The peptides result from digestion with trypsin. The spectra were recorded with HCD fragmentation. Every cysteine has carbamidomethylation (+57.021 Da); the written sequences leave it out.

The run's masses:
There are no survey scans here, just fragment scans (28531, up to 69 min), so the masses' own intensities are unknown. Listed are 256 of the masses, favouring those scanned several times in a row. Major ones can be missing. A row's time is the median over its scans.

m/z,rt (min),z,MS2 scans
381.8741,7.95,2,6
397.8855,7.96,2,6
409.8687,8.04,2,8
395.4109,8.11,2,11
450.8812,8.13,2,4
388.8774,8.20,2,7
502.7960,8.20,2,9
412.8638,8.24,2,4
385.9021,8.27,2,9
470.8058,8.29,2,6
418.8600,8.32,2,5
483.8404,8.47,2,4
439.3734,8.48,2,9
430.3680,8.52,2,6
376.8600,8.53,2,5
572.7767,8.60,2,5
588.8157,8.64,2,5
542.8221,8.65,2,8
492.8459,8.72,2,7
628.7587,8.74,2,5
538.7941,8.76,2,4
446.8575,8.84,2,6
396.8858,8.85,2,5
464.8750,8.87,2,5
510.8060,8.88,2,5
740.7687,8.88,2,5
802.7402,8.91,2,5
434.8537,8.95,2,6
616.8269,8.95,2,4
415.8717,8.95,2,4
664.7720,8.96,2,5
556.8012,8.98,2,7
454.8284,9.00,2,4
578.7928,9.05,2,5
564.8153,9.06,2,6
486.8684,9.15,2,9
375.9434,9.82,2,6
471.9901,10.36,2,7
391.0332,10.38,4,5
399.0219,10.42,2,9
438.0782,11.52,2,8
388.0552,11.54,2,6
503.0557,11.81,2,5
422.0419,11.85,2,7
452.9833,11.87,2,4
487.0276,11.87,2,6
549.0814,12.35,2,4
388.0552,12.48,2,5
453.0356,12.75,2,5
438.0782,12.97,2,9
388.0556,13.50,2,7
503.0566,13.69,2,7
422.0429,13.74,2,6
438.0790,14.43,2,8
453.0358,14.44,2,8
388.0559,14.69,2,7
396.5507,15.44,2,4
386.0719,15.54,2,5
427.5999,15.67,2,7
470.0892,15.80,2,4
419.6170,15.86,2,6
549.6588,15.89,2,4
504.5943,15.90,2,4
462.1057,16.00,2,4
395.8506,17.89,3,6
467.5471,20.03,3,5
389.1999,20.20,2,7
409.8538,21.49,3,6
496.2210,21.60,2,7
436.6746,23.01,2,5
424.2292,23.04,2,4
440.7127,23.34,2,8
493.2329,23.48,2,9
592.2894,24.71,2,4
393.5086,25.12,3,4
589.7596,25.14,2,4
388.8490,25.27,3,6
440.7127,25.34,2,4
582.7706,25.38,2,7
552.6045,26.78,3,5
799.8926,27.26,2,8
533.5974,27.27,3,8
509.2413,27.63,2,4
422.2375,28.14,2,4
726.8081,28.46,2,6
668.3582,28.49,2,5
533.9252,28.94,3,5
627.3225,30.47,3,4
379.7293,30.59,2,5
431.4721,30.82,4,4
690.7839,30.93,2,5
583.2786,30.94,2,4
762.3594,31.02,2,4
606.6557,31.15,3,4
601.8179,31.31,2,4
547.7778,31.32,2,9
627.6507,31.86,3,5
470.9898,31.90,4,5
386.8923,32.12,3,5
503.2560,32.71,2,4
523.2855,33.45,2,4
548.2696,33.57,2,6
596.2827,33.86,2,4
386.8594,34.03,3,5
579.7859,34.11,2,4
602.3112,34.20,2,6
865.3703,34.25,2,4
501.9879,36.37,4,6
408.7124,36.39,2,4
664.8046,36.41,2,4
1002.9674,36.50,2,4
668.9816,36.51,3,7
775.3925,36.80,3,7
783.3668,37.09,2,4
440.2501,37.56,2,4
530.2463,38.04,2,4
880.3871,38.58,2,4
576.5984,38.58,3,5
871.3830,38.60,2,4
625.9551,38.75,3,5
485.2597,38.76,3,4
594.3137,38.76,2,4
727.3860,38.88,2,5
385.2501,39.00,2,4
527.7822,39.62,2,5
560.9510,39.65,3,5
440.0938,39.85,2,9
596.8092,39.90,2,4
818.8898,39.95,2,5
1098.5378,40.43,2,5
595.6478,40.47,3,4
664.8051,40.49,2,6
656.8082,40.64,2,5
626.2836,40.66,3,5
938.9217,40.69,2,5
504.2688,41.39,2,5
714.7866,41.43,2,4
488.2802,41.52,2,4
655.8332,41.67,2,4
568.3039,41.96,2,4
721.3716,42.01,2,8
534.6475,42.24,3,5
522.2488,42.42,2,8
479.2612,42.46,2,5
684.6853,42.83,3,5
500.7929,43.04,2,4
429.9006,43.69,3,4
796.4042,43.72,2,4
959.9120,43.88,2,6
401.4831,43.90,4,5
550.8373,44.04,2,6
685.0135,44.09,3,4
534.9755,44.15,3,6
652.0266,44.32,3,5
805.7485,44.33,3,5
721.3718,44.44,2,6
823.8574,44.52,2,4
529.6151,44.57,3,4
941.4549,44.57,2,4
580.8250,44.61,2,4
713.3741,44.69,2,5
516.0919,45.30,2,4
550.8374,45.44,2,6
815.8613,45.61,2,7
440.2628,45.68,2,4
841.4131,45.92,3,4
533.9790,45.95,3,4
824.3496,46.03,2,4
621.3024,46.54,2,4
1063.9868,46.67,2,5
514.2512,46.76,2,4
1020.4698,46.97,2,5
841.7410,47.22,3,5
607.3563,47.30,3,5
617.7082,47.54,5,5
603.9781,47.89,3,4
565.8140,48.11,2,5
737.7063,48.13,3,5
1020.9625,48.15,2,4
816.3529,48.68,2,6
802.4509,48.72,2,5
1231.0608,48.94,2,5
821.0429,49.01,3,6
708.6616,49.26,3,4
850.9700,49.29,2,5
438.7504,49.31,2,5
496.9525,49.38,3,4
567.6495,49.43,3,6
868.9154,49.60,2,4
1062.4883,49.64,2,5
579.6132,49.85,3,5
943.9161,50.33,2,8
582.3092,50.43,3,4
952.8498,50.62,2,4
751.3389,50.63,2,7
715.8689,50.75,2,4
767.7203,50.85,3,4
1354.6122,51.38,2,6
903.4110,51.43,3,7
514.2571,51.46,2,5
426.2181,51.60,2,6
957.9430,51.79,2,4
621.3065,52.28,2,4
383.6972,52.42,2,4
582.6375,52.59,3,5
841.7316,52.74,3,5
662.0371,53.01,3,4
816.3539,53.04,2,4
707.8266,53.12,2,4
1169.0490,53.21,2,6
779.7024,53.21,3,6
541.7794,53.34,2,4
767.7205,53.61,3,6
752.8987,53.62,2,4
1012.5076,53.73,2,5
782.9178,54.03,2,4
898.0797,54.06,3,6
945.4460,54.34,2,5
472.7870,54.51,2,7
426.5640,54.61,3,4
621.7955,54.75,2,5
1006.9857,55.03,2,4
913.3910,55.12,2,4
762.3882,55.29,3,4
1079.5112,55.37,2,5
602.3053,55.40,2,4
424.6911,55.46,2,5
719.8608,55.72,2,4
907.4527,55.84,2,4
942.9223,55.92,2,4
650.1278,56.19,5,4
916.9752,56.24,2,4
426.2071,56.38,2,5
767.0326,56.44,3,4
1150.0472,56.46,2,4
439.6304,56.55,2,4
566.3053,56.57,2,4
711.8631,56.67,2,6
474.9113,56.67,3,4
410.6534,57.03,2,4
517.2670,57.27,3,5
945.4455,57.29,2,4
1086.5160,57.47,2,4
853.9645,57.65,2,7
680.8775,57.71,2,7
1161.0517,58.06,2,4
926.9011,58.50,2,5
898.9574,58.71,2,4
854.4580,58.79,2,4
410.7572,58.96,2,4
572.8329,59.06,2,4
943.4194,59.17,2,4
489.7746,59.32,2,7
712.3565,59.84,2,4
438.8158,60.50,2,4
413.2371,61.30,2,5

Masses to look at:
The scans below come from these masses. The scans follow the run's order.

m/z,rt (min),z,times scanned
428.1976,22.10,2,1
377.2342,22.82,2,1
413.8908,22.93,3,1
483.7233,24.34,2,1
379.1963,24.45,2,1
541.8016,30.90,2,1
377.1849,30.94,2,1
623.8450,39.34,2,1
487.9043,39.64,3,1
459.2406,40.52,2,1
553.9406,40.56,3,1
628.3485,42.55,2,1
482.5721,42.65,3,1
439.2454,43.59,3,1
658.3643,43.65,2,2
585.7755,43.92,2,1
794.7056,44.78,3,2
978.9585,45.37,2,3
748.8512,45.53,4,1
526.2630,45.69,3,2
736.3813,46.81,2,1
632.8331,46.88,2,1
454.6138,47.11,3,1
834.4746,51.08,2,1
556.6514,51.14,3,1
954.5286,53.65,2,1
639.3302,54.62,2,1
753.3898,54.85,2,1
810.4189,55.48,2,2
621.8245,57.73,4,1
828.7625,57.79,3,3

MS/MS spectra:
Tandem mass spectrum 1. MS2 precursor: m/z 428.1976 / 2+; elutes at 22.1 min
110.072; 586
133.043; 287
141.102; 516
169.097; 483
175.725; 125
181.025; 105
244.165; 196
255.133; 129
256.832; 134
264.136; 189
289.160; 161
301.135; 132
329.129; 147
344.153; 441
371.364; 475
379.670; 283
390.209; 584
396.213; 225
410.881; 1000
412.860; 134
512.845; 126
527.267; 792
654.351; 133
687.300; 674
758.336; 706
Assigned peaks: 289.16 y3 +GGR, 390.21 y4 +T, 527.27 y5 +H, 264.14 y5++, 687.30 y6 +C, 344.15 y6++, 758.34 y7 +A, 379.67 y7++, 169.10 b2 +PA, 329.13 b3 +C, 255.13 y5-H2O++, 141.10 a2, 301.14 a3, 110.07 immonium H, 133.04 immonium C(cam)
Best candidate: PACHTGGR
Reliability: 0.99

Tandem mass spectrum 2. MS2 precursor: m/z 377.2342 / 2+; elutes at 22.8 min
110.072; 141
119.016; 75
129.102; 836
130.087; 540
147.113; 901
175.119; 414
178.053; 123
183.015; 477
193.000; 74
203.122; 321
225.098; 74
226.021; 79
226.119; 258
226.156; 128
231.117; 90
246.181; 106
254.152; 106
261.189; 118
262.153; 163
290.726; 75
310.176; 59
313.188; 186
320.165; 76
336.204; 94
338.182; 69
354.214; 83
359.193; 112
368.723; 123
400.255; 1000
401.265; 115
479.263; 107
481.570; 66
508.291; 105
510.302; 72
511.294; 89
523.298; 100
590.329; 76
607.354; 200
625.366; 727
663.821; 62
Assigned peaks: 147.11 y1 +K, 246.18 y2 +V, 400.26 y4 +PG, 625.37 y6 +PQ, 313.19 y6++, 226.16 b2 +KP, 354.21 b3 +Q, 508.29 b5 +PG, 607.35 b6 +V, 129.10 y1-H2O, 130.09 y1-NH3, 511.29 y5-NH3, 336.20 b3-H2O, 590.33 b6-NH3, 368.72 parent-NH3++, 226.12 int(PQ), 254.15 int(PGV), 479.26 int(PQPGV)
Best candidate: KPQPGVK
Reliability: 0.99

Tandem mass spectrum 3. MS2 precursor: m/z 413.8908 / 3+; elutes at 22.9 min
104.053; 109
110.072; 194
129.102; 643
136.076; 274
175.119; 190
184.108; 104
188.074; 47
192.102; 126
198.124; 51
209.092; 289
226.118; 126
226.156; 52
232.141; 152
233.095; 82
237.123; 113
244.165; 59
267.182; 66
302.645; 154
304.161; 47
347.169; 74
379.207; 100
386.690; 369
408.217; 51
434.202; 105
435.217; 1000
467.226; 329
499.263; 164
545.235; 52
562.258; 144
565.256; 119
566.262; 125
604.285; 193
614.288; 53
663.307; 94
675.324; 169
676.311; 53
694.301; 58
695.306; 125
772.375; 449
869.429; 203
Assigned peaks: 175.12 y1 +R, 304.16 y2 +E, 467.23 y3 +Y, 604.29 y4 +H, 302.65 y4++, 675.32 y5 +A, 772.38 y6 +P, 386.69 y6++, 869.43 y7 +P, 435.22 y7++, 499.26 y8++ +K, 226.12 b2-NH3, 408.22 parent-NH3+++, 226.16 int(KP), 110.07 immonium H, 136.08 immonium Y
Best candidate: NKKPPAHYER
Reliability: 0.99

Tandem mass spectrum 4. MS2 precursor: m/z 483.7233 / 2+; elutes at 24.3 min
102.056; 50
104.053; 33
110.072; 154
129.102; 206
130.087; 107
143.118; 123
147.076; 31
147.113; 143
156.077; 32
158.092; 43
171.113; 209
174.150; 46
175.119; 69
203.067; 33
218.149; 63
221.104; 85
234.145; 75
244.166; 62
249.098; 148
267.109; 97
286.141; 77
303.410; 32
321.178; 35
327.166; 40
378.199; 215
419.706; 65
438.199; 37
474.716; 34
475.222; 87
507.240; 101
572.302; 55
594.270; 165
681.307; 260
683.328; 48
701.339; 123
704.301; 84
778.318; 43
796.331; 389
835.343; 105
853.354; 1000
Assigned peaks: 147.11 y1 +K, 234.15 y2 +S, 321.18 y3 +S, 378.20 y4 +G, 507.24 y5 +E, 594.27 y6 +S, 681.31 y7 +S, 796.33 y8 +D, 853.35 y9 +G, 171.11 b2 +LG, 286.14 b3 +D, 129.10 y1-H2O, 130.09 y1-NH3, 778.32 y8-H2O, 835.34 y9-H2O, 143.12 a2, 474.72 parent-H2O++, 203.07 int(DS), 102.06 immonium E
Best candidate: LGDSSEGSSK
Reliability: 0.99

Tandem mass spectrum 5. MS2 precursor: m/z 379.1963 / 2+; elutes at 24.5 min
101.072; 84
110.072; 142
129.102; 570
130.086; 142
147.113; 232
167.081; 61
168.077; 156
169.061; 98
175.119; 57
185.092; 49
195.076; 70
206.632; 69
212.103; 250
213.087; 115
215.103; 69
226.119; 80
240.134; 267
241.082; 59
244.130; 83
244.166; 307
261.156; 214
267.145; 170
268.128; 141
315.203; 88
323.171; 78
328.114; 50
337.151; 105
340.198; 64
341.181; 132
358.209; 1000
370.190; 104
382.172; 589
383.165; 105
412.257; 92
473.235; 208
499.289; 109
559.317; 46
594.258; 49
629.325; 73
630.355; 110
Assigned peaks: 147.11 y1 +K, 261.16 y2 +N, 358.21 y3 +P, 473.24 y4 +D, 629.33 y6 +GV, 129.10 y1-H2O, 130.09 y1-NH3, 244.13 y2-NH3, 340.20 y3-H2O, 341.18 y3-NH3, 168.08 b2-H2O, 169.06 b2-NH3, 267.15 b3-H2O, 268.13 b3-NH3, 382.17 b4-H2O, 594.26 b6-NH3, 101.07 a1, 370.19 parent-H2O++, 185.09 int(DP-CO), 212.10 int(PN), 213.09 int(DP), 215.10 int(VD)
Best candidate: QGVDPNK
Reliability: 0.99

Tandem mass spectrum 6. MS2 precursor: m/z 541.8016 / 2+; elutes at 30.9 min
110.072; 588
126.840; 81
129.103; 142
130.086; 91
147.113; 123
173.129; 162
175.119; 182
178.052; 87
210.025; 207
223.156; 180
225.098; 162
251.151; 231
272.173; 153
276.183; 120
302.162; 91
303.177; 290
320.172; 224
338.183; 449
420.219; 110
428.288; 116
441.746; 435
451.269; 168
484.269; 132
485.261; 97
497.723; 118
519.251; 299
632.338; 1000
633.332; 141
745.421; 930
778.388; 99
Assigned peaks: 175.12 y1 +R, 303.18 y2 +Q, 519.25 y4 +SE, 632.34 y5 +L, 745.42 y6 +L, 441.75 y7++ +H, 485.26 y8++ +S, 338.18 b3 +LSH, 451.27 b4 +L, 320.17 b3-H2O, 173.13 a2, 223.16 int(HL-CO), 225.10 int(SH), 251.15 int(HL), 110.07 immonium H
Best candidate: LSHLLSEQR
Reliability: 0.99

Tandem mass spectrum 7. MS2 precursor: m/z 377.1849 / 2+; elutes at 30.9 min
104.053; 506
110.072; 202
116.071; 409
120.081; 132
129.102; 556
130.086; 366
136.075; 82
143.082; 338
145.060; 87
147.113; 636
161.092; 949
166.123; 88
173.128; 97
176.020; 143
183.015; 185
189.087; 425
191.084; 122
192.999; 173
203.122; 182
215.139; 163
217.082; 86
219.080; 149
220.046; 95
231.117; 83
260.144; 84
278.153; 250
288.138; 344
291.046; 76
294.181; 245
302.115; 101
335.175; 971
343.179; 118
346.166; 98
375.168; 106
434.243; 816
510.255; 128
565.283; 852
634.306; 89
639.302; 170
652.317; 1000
Assigned peaks: 147.11 y1 +K, 278.15 y2 +M, 335.18 y3 +G, 434.24 y4 +V, 565.28 y5 +M, 652.32 y6 +S, 189.09 b2 +TS, 129.10 y1-H2O, 130.09 y1-NH3, 260.14 y2-H2O, 634.31 y6-H2O, 302.12 b3-H2O, 161.09 a2, 191.08 int(SM-CO), 203.12 int(MV-CO), 219.08 int(SM), 231.12 int(MV), 288.14 int(MVG), 375.17 int(SMVG), 104.05 immonium M
Best candidate: TSMVGMK
Reliability: 0.99

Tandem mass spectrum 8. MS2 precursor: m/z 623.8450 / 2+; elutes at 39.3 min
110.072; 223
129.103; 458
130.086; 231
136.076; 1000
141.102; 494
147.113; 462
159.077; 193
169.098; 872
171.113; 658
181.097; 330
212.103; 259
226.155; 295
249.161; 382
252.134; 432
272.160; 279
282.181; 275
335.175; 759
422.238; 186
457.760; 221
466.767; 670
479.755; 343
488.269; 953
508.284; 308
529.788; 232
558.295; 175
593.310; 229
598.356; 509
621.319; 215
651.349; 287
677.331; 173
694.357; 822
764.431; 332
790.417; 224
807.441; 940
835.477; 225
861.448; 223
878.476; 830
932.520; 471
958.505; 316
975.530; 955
Assigned peaks: 147.11 y1 +K, 335.18 y3 +GM, 593.31 y5 +TR[Deamidated], 694.36 y6 +T, 807.44 y7 +L, 878.48 y8 +A, 975.53 y9 +P, 488.27 y9++, 171.11 b2 +LG, 272.16 b3 +T, 129.10 y1-H2O, 130.09 y1-NH3, 677.33 y6-NH3, 790.42 y7-NH3, 861.45 y8-NH3, 958.51 y9-NH3, 479.76 y9-NH3++, 529.79 y10-H2O++, 558.30 y11-H2O++, 422.24 b5-H2O, 141.10 int(PA-CO), 159.08 int(GT), 169.10 int(PA), 282.18 int(PAL)
Best candidate: LGTPALTTR[Deamidated]GMK
Reliability: 0.90

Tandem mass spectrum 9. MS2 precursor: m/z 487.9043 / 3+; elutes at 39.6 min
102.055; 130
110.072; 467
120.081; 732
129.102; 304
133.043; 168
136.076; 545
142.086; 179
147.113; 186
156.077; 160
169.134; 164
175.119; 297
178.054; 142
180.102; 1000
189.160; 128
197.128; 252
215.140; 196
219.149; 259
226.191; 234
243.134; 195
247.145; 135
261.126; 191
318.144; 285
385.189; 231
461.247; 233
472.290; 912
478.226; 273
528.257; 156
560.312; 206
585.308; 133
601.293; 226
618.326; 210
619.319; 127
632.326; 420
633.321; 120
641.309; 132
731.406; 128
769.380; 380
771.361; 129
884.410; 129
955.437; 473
Assigned peaks: 175.12 y1 +R, 472.29 y4 +PSL, 632.33 y5 +C, 769.38 y6 +H, 385.19 y6++, 884.41 y7 +D, 955.44 y8 +A, 478.23 y8++, 601.29 y10++ +FV, 261.13 b2 +LM[Oxidation], 197.13 b2-CH4SO, 219.15 int(FV-CO), 247.15 int(FV), 110.07 immonium H, 120.08 immonium F, 133.04 immonium C(cam)
Best candidate: LM[Oxidation]FVADHCPSLR
Reliability: 0.99

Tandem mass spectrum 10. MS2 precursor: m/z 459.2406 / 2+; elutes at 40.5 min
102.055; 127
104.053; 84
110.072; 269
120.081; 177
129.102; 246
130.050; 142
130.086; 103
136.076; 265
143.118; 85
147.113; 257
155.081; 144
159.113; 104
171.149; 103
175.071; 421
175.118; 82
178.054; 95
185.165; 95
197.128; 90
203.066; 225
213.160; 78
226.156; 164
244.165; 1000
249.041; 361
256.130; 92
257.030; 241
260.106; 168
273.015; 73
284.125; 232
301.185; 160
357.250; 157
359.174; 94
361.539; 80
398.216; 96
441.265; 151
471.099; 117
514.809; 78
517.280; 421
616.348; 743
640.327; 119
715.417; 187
Assigned peaks: 147.11 y1 +K, 244.17 y2 +P, 357.25 y3 +L, 517.28 y4 +C, 616.35 y5 +V, 715.42 y6 +V, 203.07 b2 +DS, 129.10 y1-H2O, 130.09 y1-NH3, 226.16 y2-H2O, 284.13 b3-H2O, 175.07 a2, 260.11 int(VC), 359.17 int(VVC)
Best candidate: DSVVCLPK
Reliability: 0.99

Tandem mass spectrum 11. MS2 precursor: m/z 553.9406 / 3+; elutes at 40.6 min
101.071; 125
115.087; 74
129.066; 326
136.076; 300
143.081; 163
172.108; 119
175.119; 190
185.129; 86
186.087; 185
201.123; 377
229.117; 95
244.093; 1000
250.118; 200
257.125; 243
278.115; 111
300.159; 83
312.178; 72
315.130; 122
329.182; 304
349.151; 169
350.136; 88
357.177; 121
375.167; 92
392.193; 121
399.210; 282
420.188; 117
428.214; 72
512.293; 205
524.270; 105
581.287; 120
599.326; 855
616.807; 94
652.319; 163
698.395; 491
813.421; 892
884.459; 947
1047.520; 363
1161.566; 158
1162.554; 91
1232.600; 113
Assigned peaks: 175.12 y1 +R, 312.18 y2 +H, 399.21 y3 +S, 512.29 y4 +L, 599.33 y5 +S, 698.40 y6 +V, 813.42 y7 +D, 884.46 y8 +A, 1047.52 y9 +Y, 524.27 y9++, 1161.57 y10 +N, 581.29 y10++, 1232.60 y11 +A, 616.81 y11++, 652.32 y12++ +A, 129.07 b2 +AG, 244.09 b3 +D, 357.18 b4 +I, 428.21 b5 +A, 101.07 a2, 329.18 a4, 115.09 int(AA-CO), 143.08 int(AA), 185.13 int(IA), 186.09 int(AN), 201.12 int(SL), 229.12 int(DI), 250.12 int(NY-CO), 257.13 int(AAN), 278.12 int(NY), 349.15 int(ANY), 350.14 int(YAD), 420.19 int(AANY), 136.08 immonium Y
Best candidate: AGDIAANYADVSLSHR
Reliability: 0.99

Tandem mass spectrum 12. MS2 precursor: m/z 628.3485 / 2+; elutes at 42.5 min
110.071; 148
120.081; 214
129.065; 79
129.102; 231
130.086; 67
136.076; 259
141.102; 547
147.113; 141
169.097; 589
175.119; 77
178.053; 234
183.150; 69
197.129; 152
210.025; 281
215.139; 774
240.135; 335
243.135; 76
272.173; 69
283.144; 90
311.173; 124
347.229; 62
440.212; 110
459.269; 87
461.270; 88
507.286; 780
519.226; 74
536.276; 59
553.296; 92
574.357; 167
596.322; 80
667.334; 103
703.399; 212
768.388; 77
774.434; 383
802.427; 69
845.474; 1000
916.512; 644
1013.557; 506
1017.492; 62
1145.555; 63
Assigned peaks: 147.11 y1 +K, 347.23 y3 +TV, 461.27 y4 +N, 574.36 y5 +L, 703.40 y6 +E, 774.43 y7 +A, 845.47 y8 +A, 916.51 y9 +A, 1013.56 y10 +P, 507.29 y10++, 243.14 b2 +EI, 553.30 b6, 129.10 y1-H2O, 130.09 y1-NH3, 215.14 a2, 141.10 int(PA-CO), 169.10 int(PA), 240.14 int(PAA), 311.17 int(PAAA), 440.21 int(PAAAE)
Best candidate: EIPAAAELNTVK
Reliability: 0.99

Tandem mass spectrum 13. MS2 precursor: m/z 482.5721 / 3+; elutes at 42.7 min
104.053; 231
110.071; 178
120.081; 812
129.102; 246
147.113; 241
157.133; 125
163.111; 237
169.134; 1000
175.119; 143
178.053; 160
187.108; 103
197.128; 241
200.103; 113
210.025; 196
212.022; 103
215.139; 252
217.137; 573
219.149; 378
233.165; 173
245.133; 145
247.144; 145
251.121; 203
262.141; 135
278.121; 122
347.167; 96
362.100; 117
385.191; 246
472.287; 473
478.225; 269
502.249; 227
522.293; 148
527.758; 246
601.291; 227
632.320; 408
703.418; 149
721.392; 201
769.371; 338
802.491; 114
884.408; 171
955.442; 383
Against scan 9, this peptide measures about 16.00 Da lighter. Shared peaks include that scan's y4, y5, y6, y6++, y7, y8, y8++ and y10++. Shifted by that mass: that scan's b2 to 245.13.
Assigned peaks: 175.12 y1 +R, 472.29 y4 +PSL, 632.32 y5 +C, 769.37 y6 +H, 385.19 y6++, 884.41 y7 +D, 955.44 y8 +A, 478.23 y8++, 527.76 y9++ +V, 601.29 y10++ +F, 245.13 b2 +LM, 217.14 a2, 219.15 int(FV-CO), 247.14 int(FV), 104.05 immonium M, 110.07 immonium H, 120.08 immonium F
Best candidate: LMFVADHCPSLR
Reliability: 0.99

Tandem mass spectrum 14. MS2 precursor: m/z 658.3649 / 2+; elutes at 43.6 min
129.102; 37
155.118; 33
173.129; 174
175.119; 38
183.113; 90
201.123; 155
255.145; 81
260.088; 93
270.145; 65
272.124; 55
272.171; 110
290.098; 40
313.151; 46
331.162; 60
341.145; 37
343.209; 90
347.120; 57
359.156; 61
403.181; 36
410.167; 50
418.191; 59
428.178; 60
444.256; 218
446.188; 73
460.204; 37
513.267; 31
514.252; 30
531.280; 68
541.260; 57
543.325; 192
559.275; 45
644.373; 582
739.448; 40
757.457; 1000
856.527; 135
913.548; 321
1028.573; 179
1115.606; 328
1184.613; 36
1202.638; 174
Assigned peaks: 175.12 y1 +R, 272.17 y2 +P, 343.21 y3 +A, 444.26 y4 +T, 543.33 y5 +V, 644.37 y6 +T, 757.46 y7 +L, 856.53 y8 +V, 913.55 y9 +G, 1028.57 y10 +D, 1115.61 y11 +S, 1202.64 y12 +S, 201.12 b2 +LS, 403.18 b4 +SD, 460.20 b5 +G, 559.28 b6 +V, 255.15 y2-NH3, 739.45 y7-H2O, 183.11 b2-H2O, 270.15 b3-H2O, 541.26 b6-H2O, 173.13 a2, 531.28 a6, 260.09 int(SDG), 272.12 int(DGV), 290.10 int(SSD), 347.12 int(SSDG), 359.16 int(SDGV)
Best candidate: LSSDGVLTVTAPR
Reliability: 0.99

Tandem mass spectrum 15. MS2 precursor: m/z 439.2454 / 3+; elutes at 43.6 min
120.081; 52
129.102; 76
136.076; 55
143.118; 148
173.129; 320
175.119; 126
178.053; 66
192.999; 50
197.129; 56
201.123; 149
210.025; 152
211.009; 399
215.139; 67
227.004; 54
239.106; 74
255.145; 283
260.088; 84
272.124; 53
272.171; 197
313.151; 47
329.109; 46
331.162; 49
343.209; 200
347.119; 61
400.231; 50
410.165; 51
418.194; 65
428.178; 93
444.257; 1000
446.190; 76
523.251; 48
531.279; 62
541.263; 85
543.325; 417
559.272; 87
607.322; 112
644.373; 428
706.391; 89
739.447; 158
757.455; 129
Same neutral mass as scan 14, at another charge and at about the same time. Recurring here: scan 14's b6, y1, y2, y3, y4, y5, y6 and y7.
Assigned peaks: 175.12 y1 +R, 272.17 y2 +P, 343.21 y3 +A, 444.26 y4 +T, 543.33 y5 +V, 644.37 y6 +T, 757.46 y7 +L, 201.12 b2 +LS, 559.27 b6, 255.15 y2-NH3, 739.45 y7-H2O, 541.26 b6-H2O, 173.13 a2, 531.28 a6, 197.13 int(LT-H2O), 215.14 int(LT), 260.09 int(SDG), 272.12 int(DGV), 347.12 int(SSDG)
Best candidate: LSSDGVLTVTAPR
Reliability: 0.99

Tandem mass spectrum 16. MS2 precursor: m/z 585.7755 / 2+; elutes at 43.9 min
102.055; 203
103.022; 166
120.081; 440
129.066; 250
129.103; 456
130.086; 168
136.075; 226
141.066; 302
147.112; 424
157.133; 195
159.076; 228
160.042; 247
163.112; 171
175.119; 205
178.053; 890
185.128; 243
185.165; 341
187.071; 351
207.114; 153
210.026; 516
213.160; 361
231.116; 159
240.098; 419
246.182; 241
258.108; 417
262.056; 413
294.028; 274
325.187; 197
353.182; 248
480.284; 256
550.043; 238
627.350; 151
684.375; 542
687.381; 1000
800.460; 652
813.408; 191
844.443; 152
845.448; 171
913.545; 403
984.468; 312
Assigned peaks: 147.11 y1 +K, 246.18 y2 +V, 480.28 y4 +SF, 627.35 y5 +F, 684.38 y6 +G, 813.41 y7 +E, 984.47 y9 +GN, 187.07 b2 +AD, 129.10 y1-H2O, 130.09 y1-NH3, 159.08 a2, 102.06 immonium E, 120.08 immonium F
Best candidate: ADGNEGFSFVK
Reliability: 0.99

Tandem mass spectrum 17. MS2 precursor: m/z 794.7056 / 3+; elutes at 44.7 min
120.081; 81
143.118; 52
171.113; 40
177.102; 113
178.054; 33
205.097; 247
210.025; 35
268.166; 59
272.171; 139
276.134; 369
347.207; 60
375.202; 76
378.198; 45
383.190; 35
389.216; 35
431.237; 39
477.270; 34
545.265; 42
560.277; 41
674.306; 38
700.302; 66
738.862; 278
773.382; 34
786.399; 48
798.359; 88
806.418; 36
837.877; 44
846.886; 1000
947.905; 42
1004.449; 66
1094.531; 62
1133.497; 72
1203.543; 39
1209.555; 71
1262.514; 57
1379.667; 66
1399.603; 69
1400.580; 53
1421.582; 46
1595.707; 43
Assigned peaks: 272.17 y2 +PR, 545.27 y5 +SGE, 674.31 y6 +E, 773.38 y7 +V, 1133.50 y10 +CAE, 1262.51 y11 +E, 1399.60 y12 +H, 700.30 y12++, 1595.71 y14 +PV, 798.36 y14++, 846.89 y15++ +P, 947.91 y17++ +SD, 1004.45 y18++ +L, 205.10 b2 +GF, 276.13 b3 +A, 375.20 b4 +V, 837.88 y15-H2O++, 177.10 a2, 347.21 a4, 143.12 int(AV-CO), 171.11 int(AV), 431.24 int(PPVH), 120.08 immonium F
Best candidate: GFAVLSDPPVHECAEVESGEPR
Reliability: 0.99

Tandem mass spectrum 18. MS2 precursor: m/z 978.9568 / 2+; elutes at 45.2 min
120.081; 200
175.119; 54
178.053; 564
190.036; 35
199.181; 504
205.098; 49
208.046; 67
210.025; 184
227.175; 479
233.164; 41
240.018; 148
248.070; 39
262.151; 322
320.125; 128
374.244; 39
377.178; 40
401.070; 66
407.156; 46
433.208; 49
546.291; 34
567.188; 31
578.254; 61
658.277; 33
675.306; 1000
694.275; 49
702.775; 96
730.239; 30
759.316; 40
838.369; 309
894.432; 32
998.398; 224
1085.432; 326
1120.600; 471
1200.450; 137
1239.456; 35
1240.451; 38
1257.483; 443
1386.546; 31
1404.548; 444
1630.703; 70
Assigned peaks: 175.12 y1 +R, 262.15 y2 +S, 377.18 y3 +D, 578.25 y5 +SN, 675.31 y6 +P, 838.37 y7 +Y, 998.40 y8 +C, 1085.43 y9 +S, 1200.45 y10 +D, 1257.48 y11 +G, 1404.55 y12 +F, 702.78 y12++, 759.32 y13++ +L, 1630.70 y14 +I, 658.28 y6-NH3, 1239.46 y11-H2O, 1240.45 y11-NH3, 1386.55 y12-H2O, 199.18 int(IL-CO), 205.10 int(FG), 227.18 int(IL), 248.07 int(SC), 320.13 int(FGD), 374.24 int(ILF), 407.16 int(FGDS), 433.21 int(LFGD), 120.08 immonium F
Best candidate: LGRILFGDSCYPSNDSR
Reliability: 0.90

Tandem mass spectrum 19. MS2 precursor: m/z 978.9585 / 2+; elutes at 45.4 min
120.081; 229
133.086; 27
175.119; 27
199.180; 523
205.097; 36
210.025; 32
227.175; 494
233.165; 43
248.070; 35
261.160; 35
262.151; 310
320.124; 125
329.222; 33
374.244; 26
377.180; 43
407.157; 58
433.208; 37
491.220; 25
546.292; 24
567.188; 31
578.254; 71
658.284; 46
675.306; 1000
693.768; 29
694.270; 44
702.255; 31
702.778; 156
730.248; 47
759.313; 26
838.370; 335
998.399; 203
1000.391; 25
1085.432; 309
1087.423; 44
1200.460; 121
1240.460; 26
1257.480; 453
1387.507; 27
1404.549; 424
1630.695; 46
Same precursor as scan 18 and at about the same time. Shared peaks include that scan's y7, y8, y9, y10, y11, y12, y12++ and y13++.
Assigned peaks: 175.12 y1 +R, 262.15 y2 +S, 377.18 y3 +D, 491.22 y4 +N, 578.25 y5 +S, 675.31 y6 +P, 838.37 y7 +Y, 998.40 y8 +C, 1085.43 y9 +S, 1200.46 y10 +D, 1257.48 y11 +G, 1404.55 y12 +F, 702.78 y12++, 759.31 y13++ +L, 658.28 y6-NH3, 1240.46 y11-NH3, 693.77 y12-H2O++, 694.27 y12-NH3++, 199.18 int(IL-CO), 205.10 int(FG), 227.18 int(IL), 233.17 int(LF-CO), 248.07 int(SC), 261.16 int(LF), 320.12 int(FGD), 374.24 int(ILF), 407.16 int(FGDS), 433.21 int(LFGD), 120.08 immonium F
Best candidate: LGRILFGDSCYPSNDSR
Reliability: 0.90

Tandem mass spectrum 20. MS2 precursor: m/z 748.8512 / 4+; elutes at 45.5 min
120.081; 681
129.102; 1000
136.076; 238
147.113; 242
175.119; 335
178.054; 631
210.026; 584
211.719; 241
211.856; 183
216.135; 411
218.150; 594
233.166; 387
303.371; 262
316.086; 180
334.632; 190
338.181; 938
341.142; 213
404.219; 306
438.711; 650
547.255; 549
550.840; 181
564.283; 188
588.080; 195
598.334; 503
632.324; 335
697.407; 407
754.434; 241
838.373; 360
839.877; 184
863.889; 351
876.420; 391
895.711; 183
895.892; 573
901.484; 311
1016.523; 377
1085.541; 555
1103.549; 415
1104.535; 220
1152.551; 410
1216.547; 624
Assigned peaks: 147.11 y1 +K, 218.15 y2 +A, 404.22 y4 +AD, 632.32 y6 +LD, 876.42 y8 +PM[Oxidation], 438.71 y8++, 1216.55 y11 +PEN, 838.37 y15++, 895.89 y16++ +D, 598.33 b5, 697.41 b6 +V, 754.43 b7 +G, 901.48 b8 +F, 1016.52 b9 +D, 1103.55 b10 +S, 129.10 y1-H2O, 1152.55 y11-CH4SO, 863.89 y16-CH4SO++, 1085.54 b10-H2O, 233.17 a2, 216.14 int(SK), 338.18 int(THV), 120.08 immonium F
Best candidate: FLTHVVGFDSVDDESKPENPM[Oxidation]LDADAK
Reliability: 0.99

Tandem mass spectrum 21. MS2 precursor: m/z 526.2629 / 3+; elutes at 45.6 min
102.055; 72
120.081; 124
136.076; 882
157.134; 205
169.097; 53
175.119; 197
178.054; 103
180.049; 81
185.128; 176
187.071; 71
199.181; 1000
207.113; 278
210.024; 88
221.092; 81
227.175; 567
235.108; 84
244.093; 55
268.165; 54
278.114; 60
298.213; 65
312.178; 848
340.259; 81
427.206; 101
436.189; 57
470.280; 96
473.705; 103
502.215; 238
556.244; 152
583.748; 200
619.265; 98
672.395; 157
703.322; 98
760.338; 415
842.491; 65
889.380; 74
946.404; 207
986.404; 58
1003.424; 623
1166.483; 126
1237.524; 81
Assigned peaks: 175.12 y1 +R, 312.18 y2 +H, 427.21 y3 +D, 556.24 y4 +E, 703.32 y5 +F, 760.34 y6 +G, 889.38 y7 +E, 946.40 y8 +G, 473.71 y8++, 1003.42 y9 +G, 502.22 y9++, 1166.48 y10 +Y, 583.75 y10++, 1237.52 y11 +A, 619.27 y11++, 227.18 b2 +LL, 340.26 b3 +L, 436.19 y7-H2O++, 986.40 y9-NH3, 199.18 a2, 157.13 int(LA-CO), 185.13 int(LA), 187.07 int(GE), 207.11 int(AY-CO), 221.09 int(YG), 235.11 int(AY), 244.09 int(GGE), 278.11 int(YGG), 298.21 int(LLA), 102.06 immonium E, 120.08 immonium F, 136.08 immonium Y
Best candidate: LLLAYGGEGFEDHR
Reliability: 0.99

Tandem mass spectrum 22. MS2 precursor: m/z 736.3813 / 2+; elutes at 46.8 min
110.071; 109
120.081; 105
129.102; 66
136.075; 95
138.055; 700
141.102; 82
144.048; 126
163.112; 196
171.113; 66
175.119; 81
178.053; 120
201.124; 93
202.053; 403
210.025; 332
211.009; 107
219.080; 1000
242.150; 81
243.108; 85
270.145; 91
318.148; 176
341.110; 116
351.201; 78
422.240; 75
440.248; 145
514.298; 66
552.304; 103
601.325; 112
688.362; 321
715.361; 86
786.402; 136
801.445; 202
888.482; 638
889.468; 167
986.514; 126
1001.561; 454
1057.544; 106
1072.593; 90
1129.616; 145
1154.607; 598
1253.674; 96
Assigned peaks: 552.30 y4, 715.36 y5 +Y, 786.40 y6 +A, 986.51 y8 +TV, 1057.54 y9 +A, 1154.61 y10 +P, 1253.67 y11 +V, 219.08 b2 +AM[Oxidation], 318.15 b3 +V, 129.10 y1-H2O, 351.20 b4-CH4SO, 422.24 b5-CH4SO, 270.15 int(PAT), 440.25 int(PATVA), 136.08 immonium Y
Best candidate: AM[Oxidation]VPATVAYYELK
Reliability: 0.99

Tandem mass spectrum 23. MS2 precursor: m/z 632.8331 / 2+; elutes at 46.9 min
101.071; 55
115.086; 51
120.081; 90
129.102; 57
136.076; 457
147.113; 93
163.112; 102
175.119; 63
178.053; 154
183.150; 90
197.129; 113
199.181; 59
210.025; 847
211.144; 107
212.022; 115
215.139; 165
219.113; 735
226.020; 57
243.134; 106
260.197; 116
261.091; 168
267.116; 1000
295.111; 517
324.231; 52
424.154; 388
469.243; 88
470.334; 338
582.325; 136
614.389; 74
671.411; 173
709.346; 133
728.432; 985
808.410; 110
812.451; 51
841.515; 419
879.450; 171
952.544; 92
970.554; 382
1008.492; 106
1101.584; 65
Assigned peaks: 147.11 y1 +K, 260.20 y2 +L, 470.33 y4 +PI, 614.39 y6 +GS, 671.41 y7 +G, 728.43 y8 +G, 841.52 y9 +I, 970.55 y10 +E, 295.11 b2 +YM, 424.15 b3 +E, 129.10 y1-H2O, 952.54 y10-H2O, 267.12 a2, 183.15 int(PI-CO), 211.14 int(PI), 215.14 int(EI-CO), 243.13 int(EI), 261.09 int(ME), 324.23 int(PIL), 136.08 immonium Y
Best candidate: YMEIGGGSPILK
Reliability: 0.99

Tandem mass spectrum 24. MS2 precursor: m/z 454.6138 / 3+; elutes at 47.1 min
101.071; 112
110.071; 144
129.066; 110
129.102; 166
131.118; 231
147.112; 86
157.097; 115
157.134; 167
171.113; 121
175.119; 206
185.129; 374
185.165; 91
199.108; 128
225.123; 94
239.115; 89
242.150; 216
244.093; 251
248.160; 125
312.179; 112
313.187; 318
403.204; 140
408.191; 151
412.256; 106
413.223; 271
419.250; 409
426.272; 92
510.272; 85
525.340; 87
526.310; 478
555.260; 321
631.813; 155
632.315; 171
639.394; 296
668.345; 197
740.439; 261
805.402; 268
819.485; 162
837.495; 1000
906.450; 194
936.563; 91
Assigned peaks: 175.12 y1 +R, 312.18 y2 +H, 413.22 y3 +T, 526.31 y4 +L, 639.39 y5 +I, 740.44 y6 +T, 837.50 y7 +P, 419.25 y7++, 936.56 y8 +V, 242.15 b2 +IQ, 313.19 b3 +A, 426.27 b4 +L, 525.34 b5 +V, 225.12 b2-NH3, 157.13 int(AL-CO), 171.11 int(PT-CO), 185.13 int(AL), 199.11 int(PT), 239.12 int(TH), 412.26 int(QALV), 101.07 immonium Q, 110.07 immonium H
Best candidate: IQALVPTILTHR
Reliability: 0.99

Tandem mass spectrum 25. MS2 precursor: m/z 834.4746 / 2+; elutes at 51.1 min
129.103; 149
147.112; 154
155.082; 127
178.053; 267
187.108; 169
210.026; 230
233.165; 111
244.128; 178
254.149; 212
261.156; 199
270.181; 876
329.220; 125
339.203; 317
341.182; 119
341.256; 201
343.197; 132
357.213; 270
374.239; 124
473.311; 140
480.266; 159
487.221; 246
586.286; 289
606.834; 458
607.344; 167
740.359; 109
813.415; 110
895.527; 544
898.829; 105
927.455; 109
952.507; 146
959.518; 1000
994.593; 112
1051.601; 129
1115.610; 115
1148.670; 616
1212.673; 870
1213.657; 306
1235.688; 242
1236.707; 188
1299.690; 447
Assigned peaks: 147.11 y1 +K, 261.16 y2 +N, 374.24 y3 +L, 473.31 y4 +V, 959.52 y8, 480.27 y8++, 1115.61 y10 +GV, 1212.67 y11 +P, 606.83 y11++, 1299.69 y12 +S, 270.18 b3 +VGI, 244.13 y2-NH3, 357.21 y3-NH3, 895.53 y8-CH4SO, 994.59 y9-CH4SO, 1148.67 y11-CH4SO, 1235.69 y12-CH4SO, 129.10 a2, 155.08 int(PG), 187.11 int(VS), 254.15 int(PGV), 341.18 int(VSPG), 487.22 int(PM[Oxidation]EI), 586.29 int(PM[Oxidation]EIV)
Best candidate: VGIVSPGVPM[Oxidation]EIVLNK
Reliability: 0.99

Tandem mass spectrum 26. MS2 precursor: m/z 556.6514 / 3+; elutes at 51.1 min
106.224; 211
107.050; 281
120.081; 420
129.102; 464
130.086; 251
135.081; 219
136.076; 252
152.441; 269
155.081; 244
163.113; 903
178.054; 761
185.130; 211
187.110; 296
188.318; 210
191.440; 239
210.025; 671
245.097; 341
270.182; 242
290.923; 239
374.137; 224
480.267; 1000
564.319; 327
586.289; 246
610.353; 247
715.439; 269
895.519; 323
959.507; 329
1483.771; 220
Assigned peaks: 715.44 y6, 480.27 y8++ +PM[Oxidation], 270.18 b3 +VGI, 610.35 b7, 130.09 y1-NH3, 129.10 a2, 374.14 int(PM[Oxidation]E), 586.29 int(PM[Oxidation]EIV)
Best candidate: VGIVSPGVPM[Oxidation]EIVLNK
Reliability: 0.90

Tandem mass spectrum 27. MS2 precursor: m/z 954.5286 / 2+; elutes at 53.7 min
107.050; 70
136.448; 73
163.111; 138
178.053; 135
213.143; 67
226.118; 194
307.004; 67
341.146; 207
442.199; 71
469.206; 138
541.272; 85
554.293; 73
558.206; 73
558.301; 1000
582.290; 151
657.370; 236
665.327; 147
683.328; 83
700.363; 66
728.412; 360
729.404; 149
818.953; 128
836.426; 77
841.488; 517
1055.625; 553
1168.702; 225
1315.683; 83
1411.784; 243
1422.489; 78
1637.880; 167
Assigned peaks: 558.30 y5, 657.37 y6 +V, 728.41 y7 +A, 841.49 y8 +I, 1055.63 y10 +TI, 1168.70 y11 +L, 1411.78 y13 +DQ, 818.95 y15++ +PQ, 541.27 y5-NH3, 836.43 b8-NH3, 226.12 int(PQ), 341.15 int(PQD), 469.21 int(PQDQ), 582.29 int(PQDQL)
Best candidate: GLTPQDQLTIIAVPQASR
Reliability: 0.90

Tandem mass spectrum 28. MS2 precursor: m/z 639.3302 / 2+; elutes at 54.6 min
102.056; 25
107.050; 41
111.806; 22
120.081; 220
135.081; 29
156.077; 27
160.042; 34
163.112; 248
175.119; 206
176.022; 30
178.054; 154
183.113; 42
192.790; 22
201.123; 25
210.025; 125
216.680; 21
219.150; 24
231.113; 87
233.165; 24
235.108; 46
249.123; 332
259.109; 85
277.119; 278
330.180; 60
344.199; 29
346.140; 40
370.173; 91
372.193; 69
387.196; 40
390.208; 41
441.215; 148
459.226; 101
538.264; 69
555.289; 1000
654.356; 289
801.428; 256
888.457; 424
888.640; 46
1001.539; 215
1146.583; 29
Assigned peaks: 175.12 y1 +R, 387.20 y3 +PD, 555.29 y5 +PA, 654.36 y6 +V, 801.43 y7 +F, 888.46 y8 +S, 1001.54 y9 +L, 277.12 b2 +EF, 390.21 b3 +L, 370.17 y3-NH3, 441.22 y4-NH3, 538.26 y5-NH3, 259.11 b2-H2O, 372.19 b3-H2O, 459.23 b4-H2O, 102.06 a1, 249.12 a2, 183.11 int(LS-H2O), 201.12 int(LS), 235.11 int(SF), 344.20 int(FVP), 120.08 immonium F
Best candidate: EFLSFVPAPDR
Reliability: 0.99

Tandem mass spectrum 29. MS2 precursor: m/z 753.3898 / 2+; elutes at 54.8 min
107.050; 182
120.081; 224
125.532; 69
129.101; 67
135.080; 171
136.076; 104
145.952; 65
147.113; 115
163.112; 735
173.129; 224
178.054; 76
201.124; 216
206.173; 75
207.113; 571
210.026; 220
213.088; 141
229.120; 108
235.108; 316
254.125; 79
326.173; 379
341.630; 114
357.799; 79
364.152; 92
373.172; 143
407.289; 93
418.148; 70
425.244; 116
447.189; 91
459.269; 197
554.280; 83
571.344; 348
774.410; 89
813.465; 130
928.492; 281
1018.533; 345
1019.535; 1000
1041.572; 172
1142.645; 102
Assigned peaks: 147.11 y1 +K, 571.34 y5, 813.47 y7 +IE, 928.49 y8 +N[Deamidated], 1041.57 y9 +L, 1142.65 y10 +T, 235.11 b2 +SF, 364.15 b3 +E, 129.10 y1-H2O, 447.19 b4-H2O, 207.11 a2, 326.17 int(PDI), 120.08 immonium F
Best candidate: SFETLN[Deamidated]IEPDIVK
Reliability: 0.99

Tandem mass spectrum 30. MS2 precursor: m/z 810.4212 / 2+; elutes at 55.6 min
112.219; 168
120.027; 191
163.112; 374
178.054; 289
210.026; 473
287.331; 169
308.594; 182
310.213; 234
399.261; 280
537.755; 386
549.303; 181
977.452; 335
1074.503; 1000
Assigned peaks: 549.30 y5, 977.45 y9, 1074.50 y10 +P, 537.76 y10++, 399.26 b4, 310.21 b3-H2O
Best candidate: LTLAFPPDTDTPGFK
Reliability: 0.90

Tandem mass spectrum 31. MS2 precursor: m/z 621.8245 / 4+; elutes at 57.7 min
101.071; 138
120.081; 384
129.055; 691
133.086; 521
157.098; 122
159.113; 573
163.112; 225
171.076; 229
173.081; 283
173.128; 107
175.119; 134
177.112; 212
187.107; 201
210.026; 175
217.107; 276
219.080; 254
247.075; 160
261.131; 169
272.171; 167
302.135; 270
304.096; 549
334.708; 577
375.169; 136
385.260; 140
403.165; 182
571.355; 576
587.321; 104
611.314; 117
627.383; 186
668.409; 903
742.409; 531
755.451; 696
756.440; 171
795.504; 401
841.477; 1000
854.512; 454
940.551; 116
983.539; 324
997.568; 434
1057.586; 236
Assigned peaks: 175.12 y1 +R, 571.36 y5, 668.41 y6 +P, 334.71 y6++, 755.45 y7 +S, 854.51 y8 +V, 611.31 b7, 101.07 immonium Q, 120.08 immonium F
Best candidate: GPQTGGISGLDSFGNLEVSPPVTVR
Reliability: 0.90

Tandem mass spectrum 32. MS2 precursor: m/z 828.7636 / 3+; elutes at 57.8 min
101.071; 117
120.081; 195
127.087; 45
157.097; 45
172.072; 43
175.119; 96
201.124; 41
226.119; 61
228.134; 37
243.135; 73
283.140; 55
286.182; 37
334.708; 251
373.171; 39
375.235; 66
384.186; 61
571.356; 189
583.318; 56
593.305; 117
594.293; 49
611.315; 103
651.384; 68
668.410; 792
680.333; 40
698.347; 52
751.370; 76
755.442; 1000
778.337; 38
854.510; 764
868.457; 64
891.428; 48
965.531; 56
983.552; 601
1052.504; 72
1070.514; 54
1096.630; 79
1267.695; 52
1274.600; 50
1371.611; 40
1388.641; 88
The same neutral mass as scan 31, in a different charge state and at about the same time. The peaks in common include that scan's b7, y1, y5, y6, y6++, y7 and y8.
Assigned peaks: 175.12 y1 +R, 375.24 y3 +TV, 571.36 y5 +PV, 286.18 y5++, 668.41 y6 +P, 334.71 y6++, 755.44 y7 +S, 854.51 y8 +V, 983.55 y9 +E, 1096.63 y10 +L, 1267.70 y12 +GN, 283.14 b3 +GPQ, 384.19 b4 +T, 611.32 b7 +GGI, 698.35 b8 +S, 868.46 b10 +GL, 1070.51 b12 +DS, 1274.60 b14 +FG, 1388.64 b15 +N, 651.38 y6-NH3, 593.31 b7-H2O, 594.29 b7-NH3, 680.33 b8-H2O, 1052.50 b12-H2O, 1371.61 b15-NH3, 127.09 a2, 583.32 a7, 172.07 int(GN), 201.12 int(IS), 226.12 int(PQ), 228.13 int(NL), 243.14 int(LE), 373.17 int(SGLD), 101.07 immonium Q, 120.08 immonium F
Best candidate: GPQTGGISGLDSFGNLEVSPPVTVR
Reliability: 0.99

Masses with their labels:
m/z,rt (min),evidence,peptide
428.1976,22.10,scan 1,PACHTGGR
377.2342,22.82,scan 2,KPQPGVK
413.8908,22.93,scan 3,NKKPPAHYER
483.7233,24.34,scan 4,LGDSSEGSSK
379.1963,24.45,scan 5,QGVDPNK
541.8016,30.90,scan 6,LSHLLSEQR
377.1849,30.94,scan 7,TSMVGMK
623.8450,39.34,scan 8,LGTPALTTR[Deamidated]GMK
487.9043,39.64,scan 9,LM[Oxidation]FVADHCPSLR
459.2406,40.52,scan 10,DSVVCLPK
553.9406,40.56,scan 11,AGDIAANYADVSLSHR
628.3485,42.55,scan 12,EIPAAAELNTVK
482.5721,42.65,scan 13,LMFVADHCPSLR
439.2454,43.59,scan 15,LSSDGVLTVTAPR
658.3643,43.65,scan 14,LSSDGVLTVTAPR
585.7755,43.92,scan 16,ADGNEGFSFVK
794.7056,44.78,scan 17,GFAVLSDPPVHECAEVESGEPR
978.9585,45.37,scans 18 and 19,LGRILFGDSCYPSNDSR
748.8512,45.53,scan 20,FLTHVVGFDSVDDESKPENPM[Oxidation]LDADAK
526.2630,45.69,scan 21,LLLAYGGEGFEDHR
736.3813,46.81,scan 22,AM[Oxidation]VPATVAYYELK
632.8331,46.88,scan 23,YMEIGGGSPILK
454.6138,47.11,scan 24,IQALVPTILTHR
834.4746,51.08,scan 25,VGIVSPGVPM[Oxidation]EIVLNK
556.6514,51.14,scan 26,VGIVSPGVPM[Oxidation]EIVLNK
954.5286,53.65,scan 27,GLTPQDQLTIIAVPQASR
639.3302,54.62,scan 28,EFLSFVPAPDR
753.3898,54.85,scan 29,SFETLN[Deamidated]IEPDIVK
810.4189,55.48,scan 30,LTLAFPPDTDTPGFK
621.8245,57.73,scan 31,GPQTGGISGLDSFGNLEVSPPVTVR
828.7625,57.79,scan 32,GPQTGGISGLDSFGNLEVSPPVTVR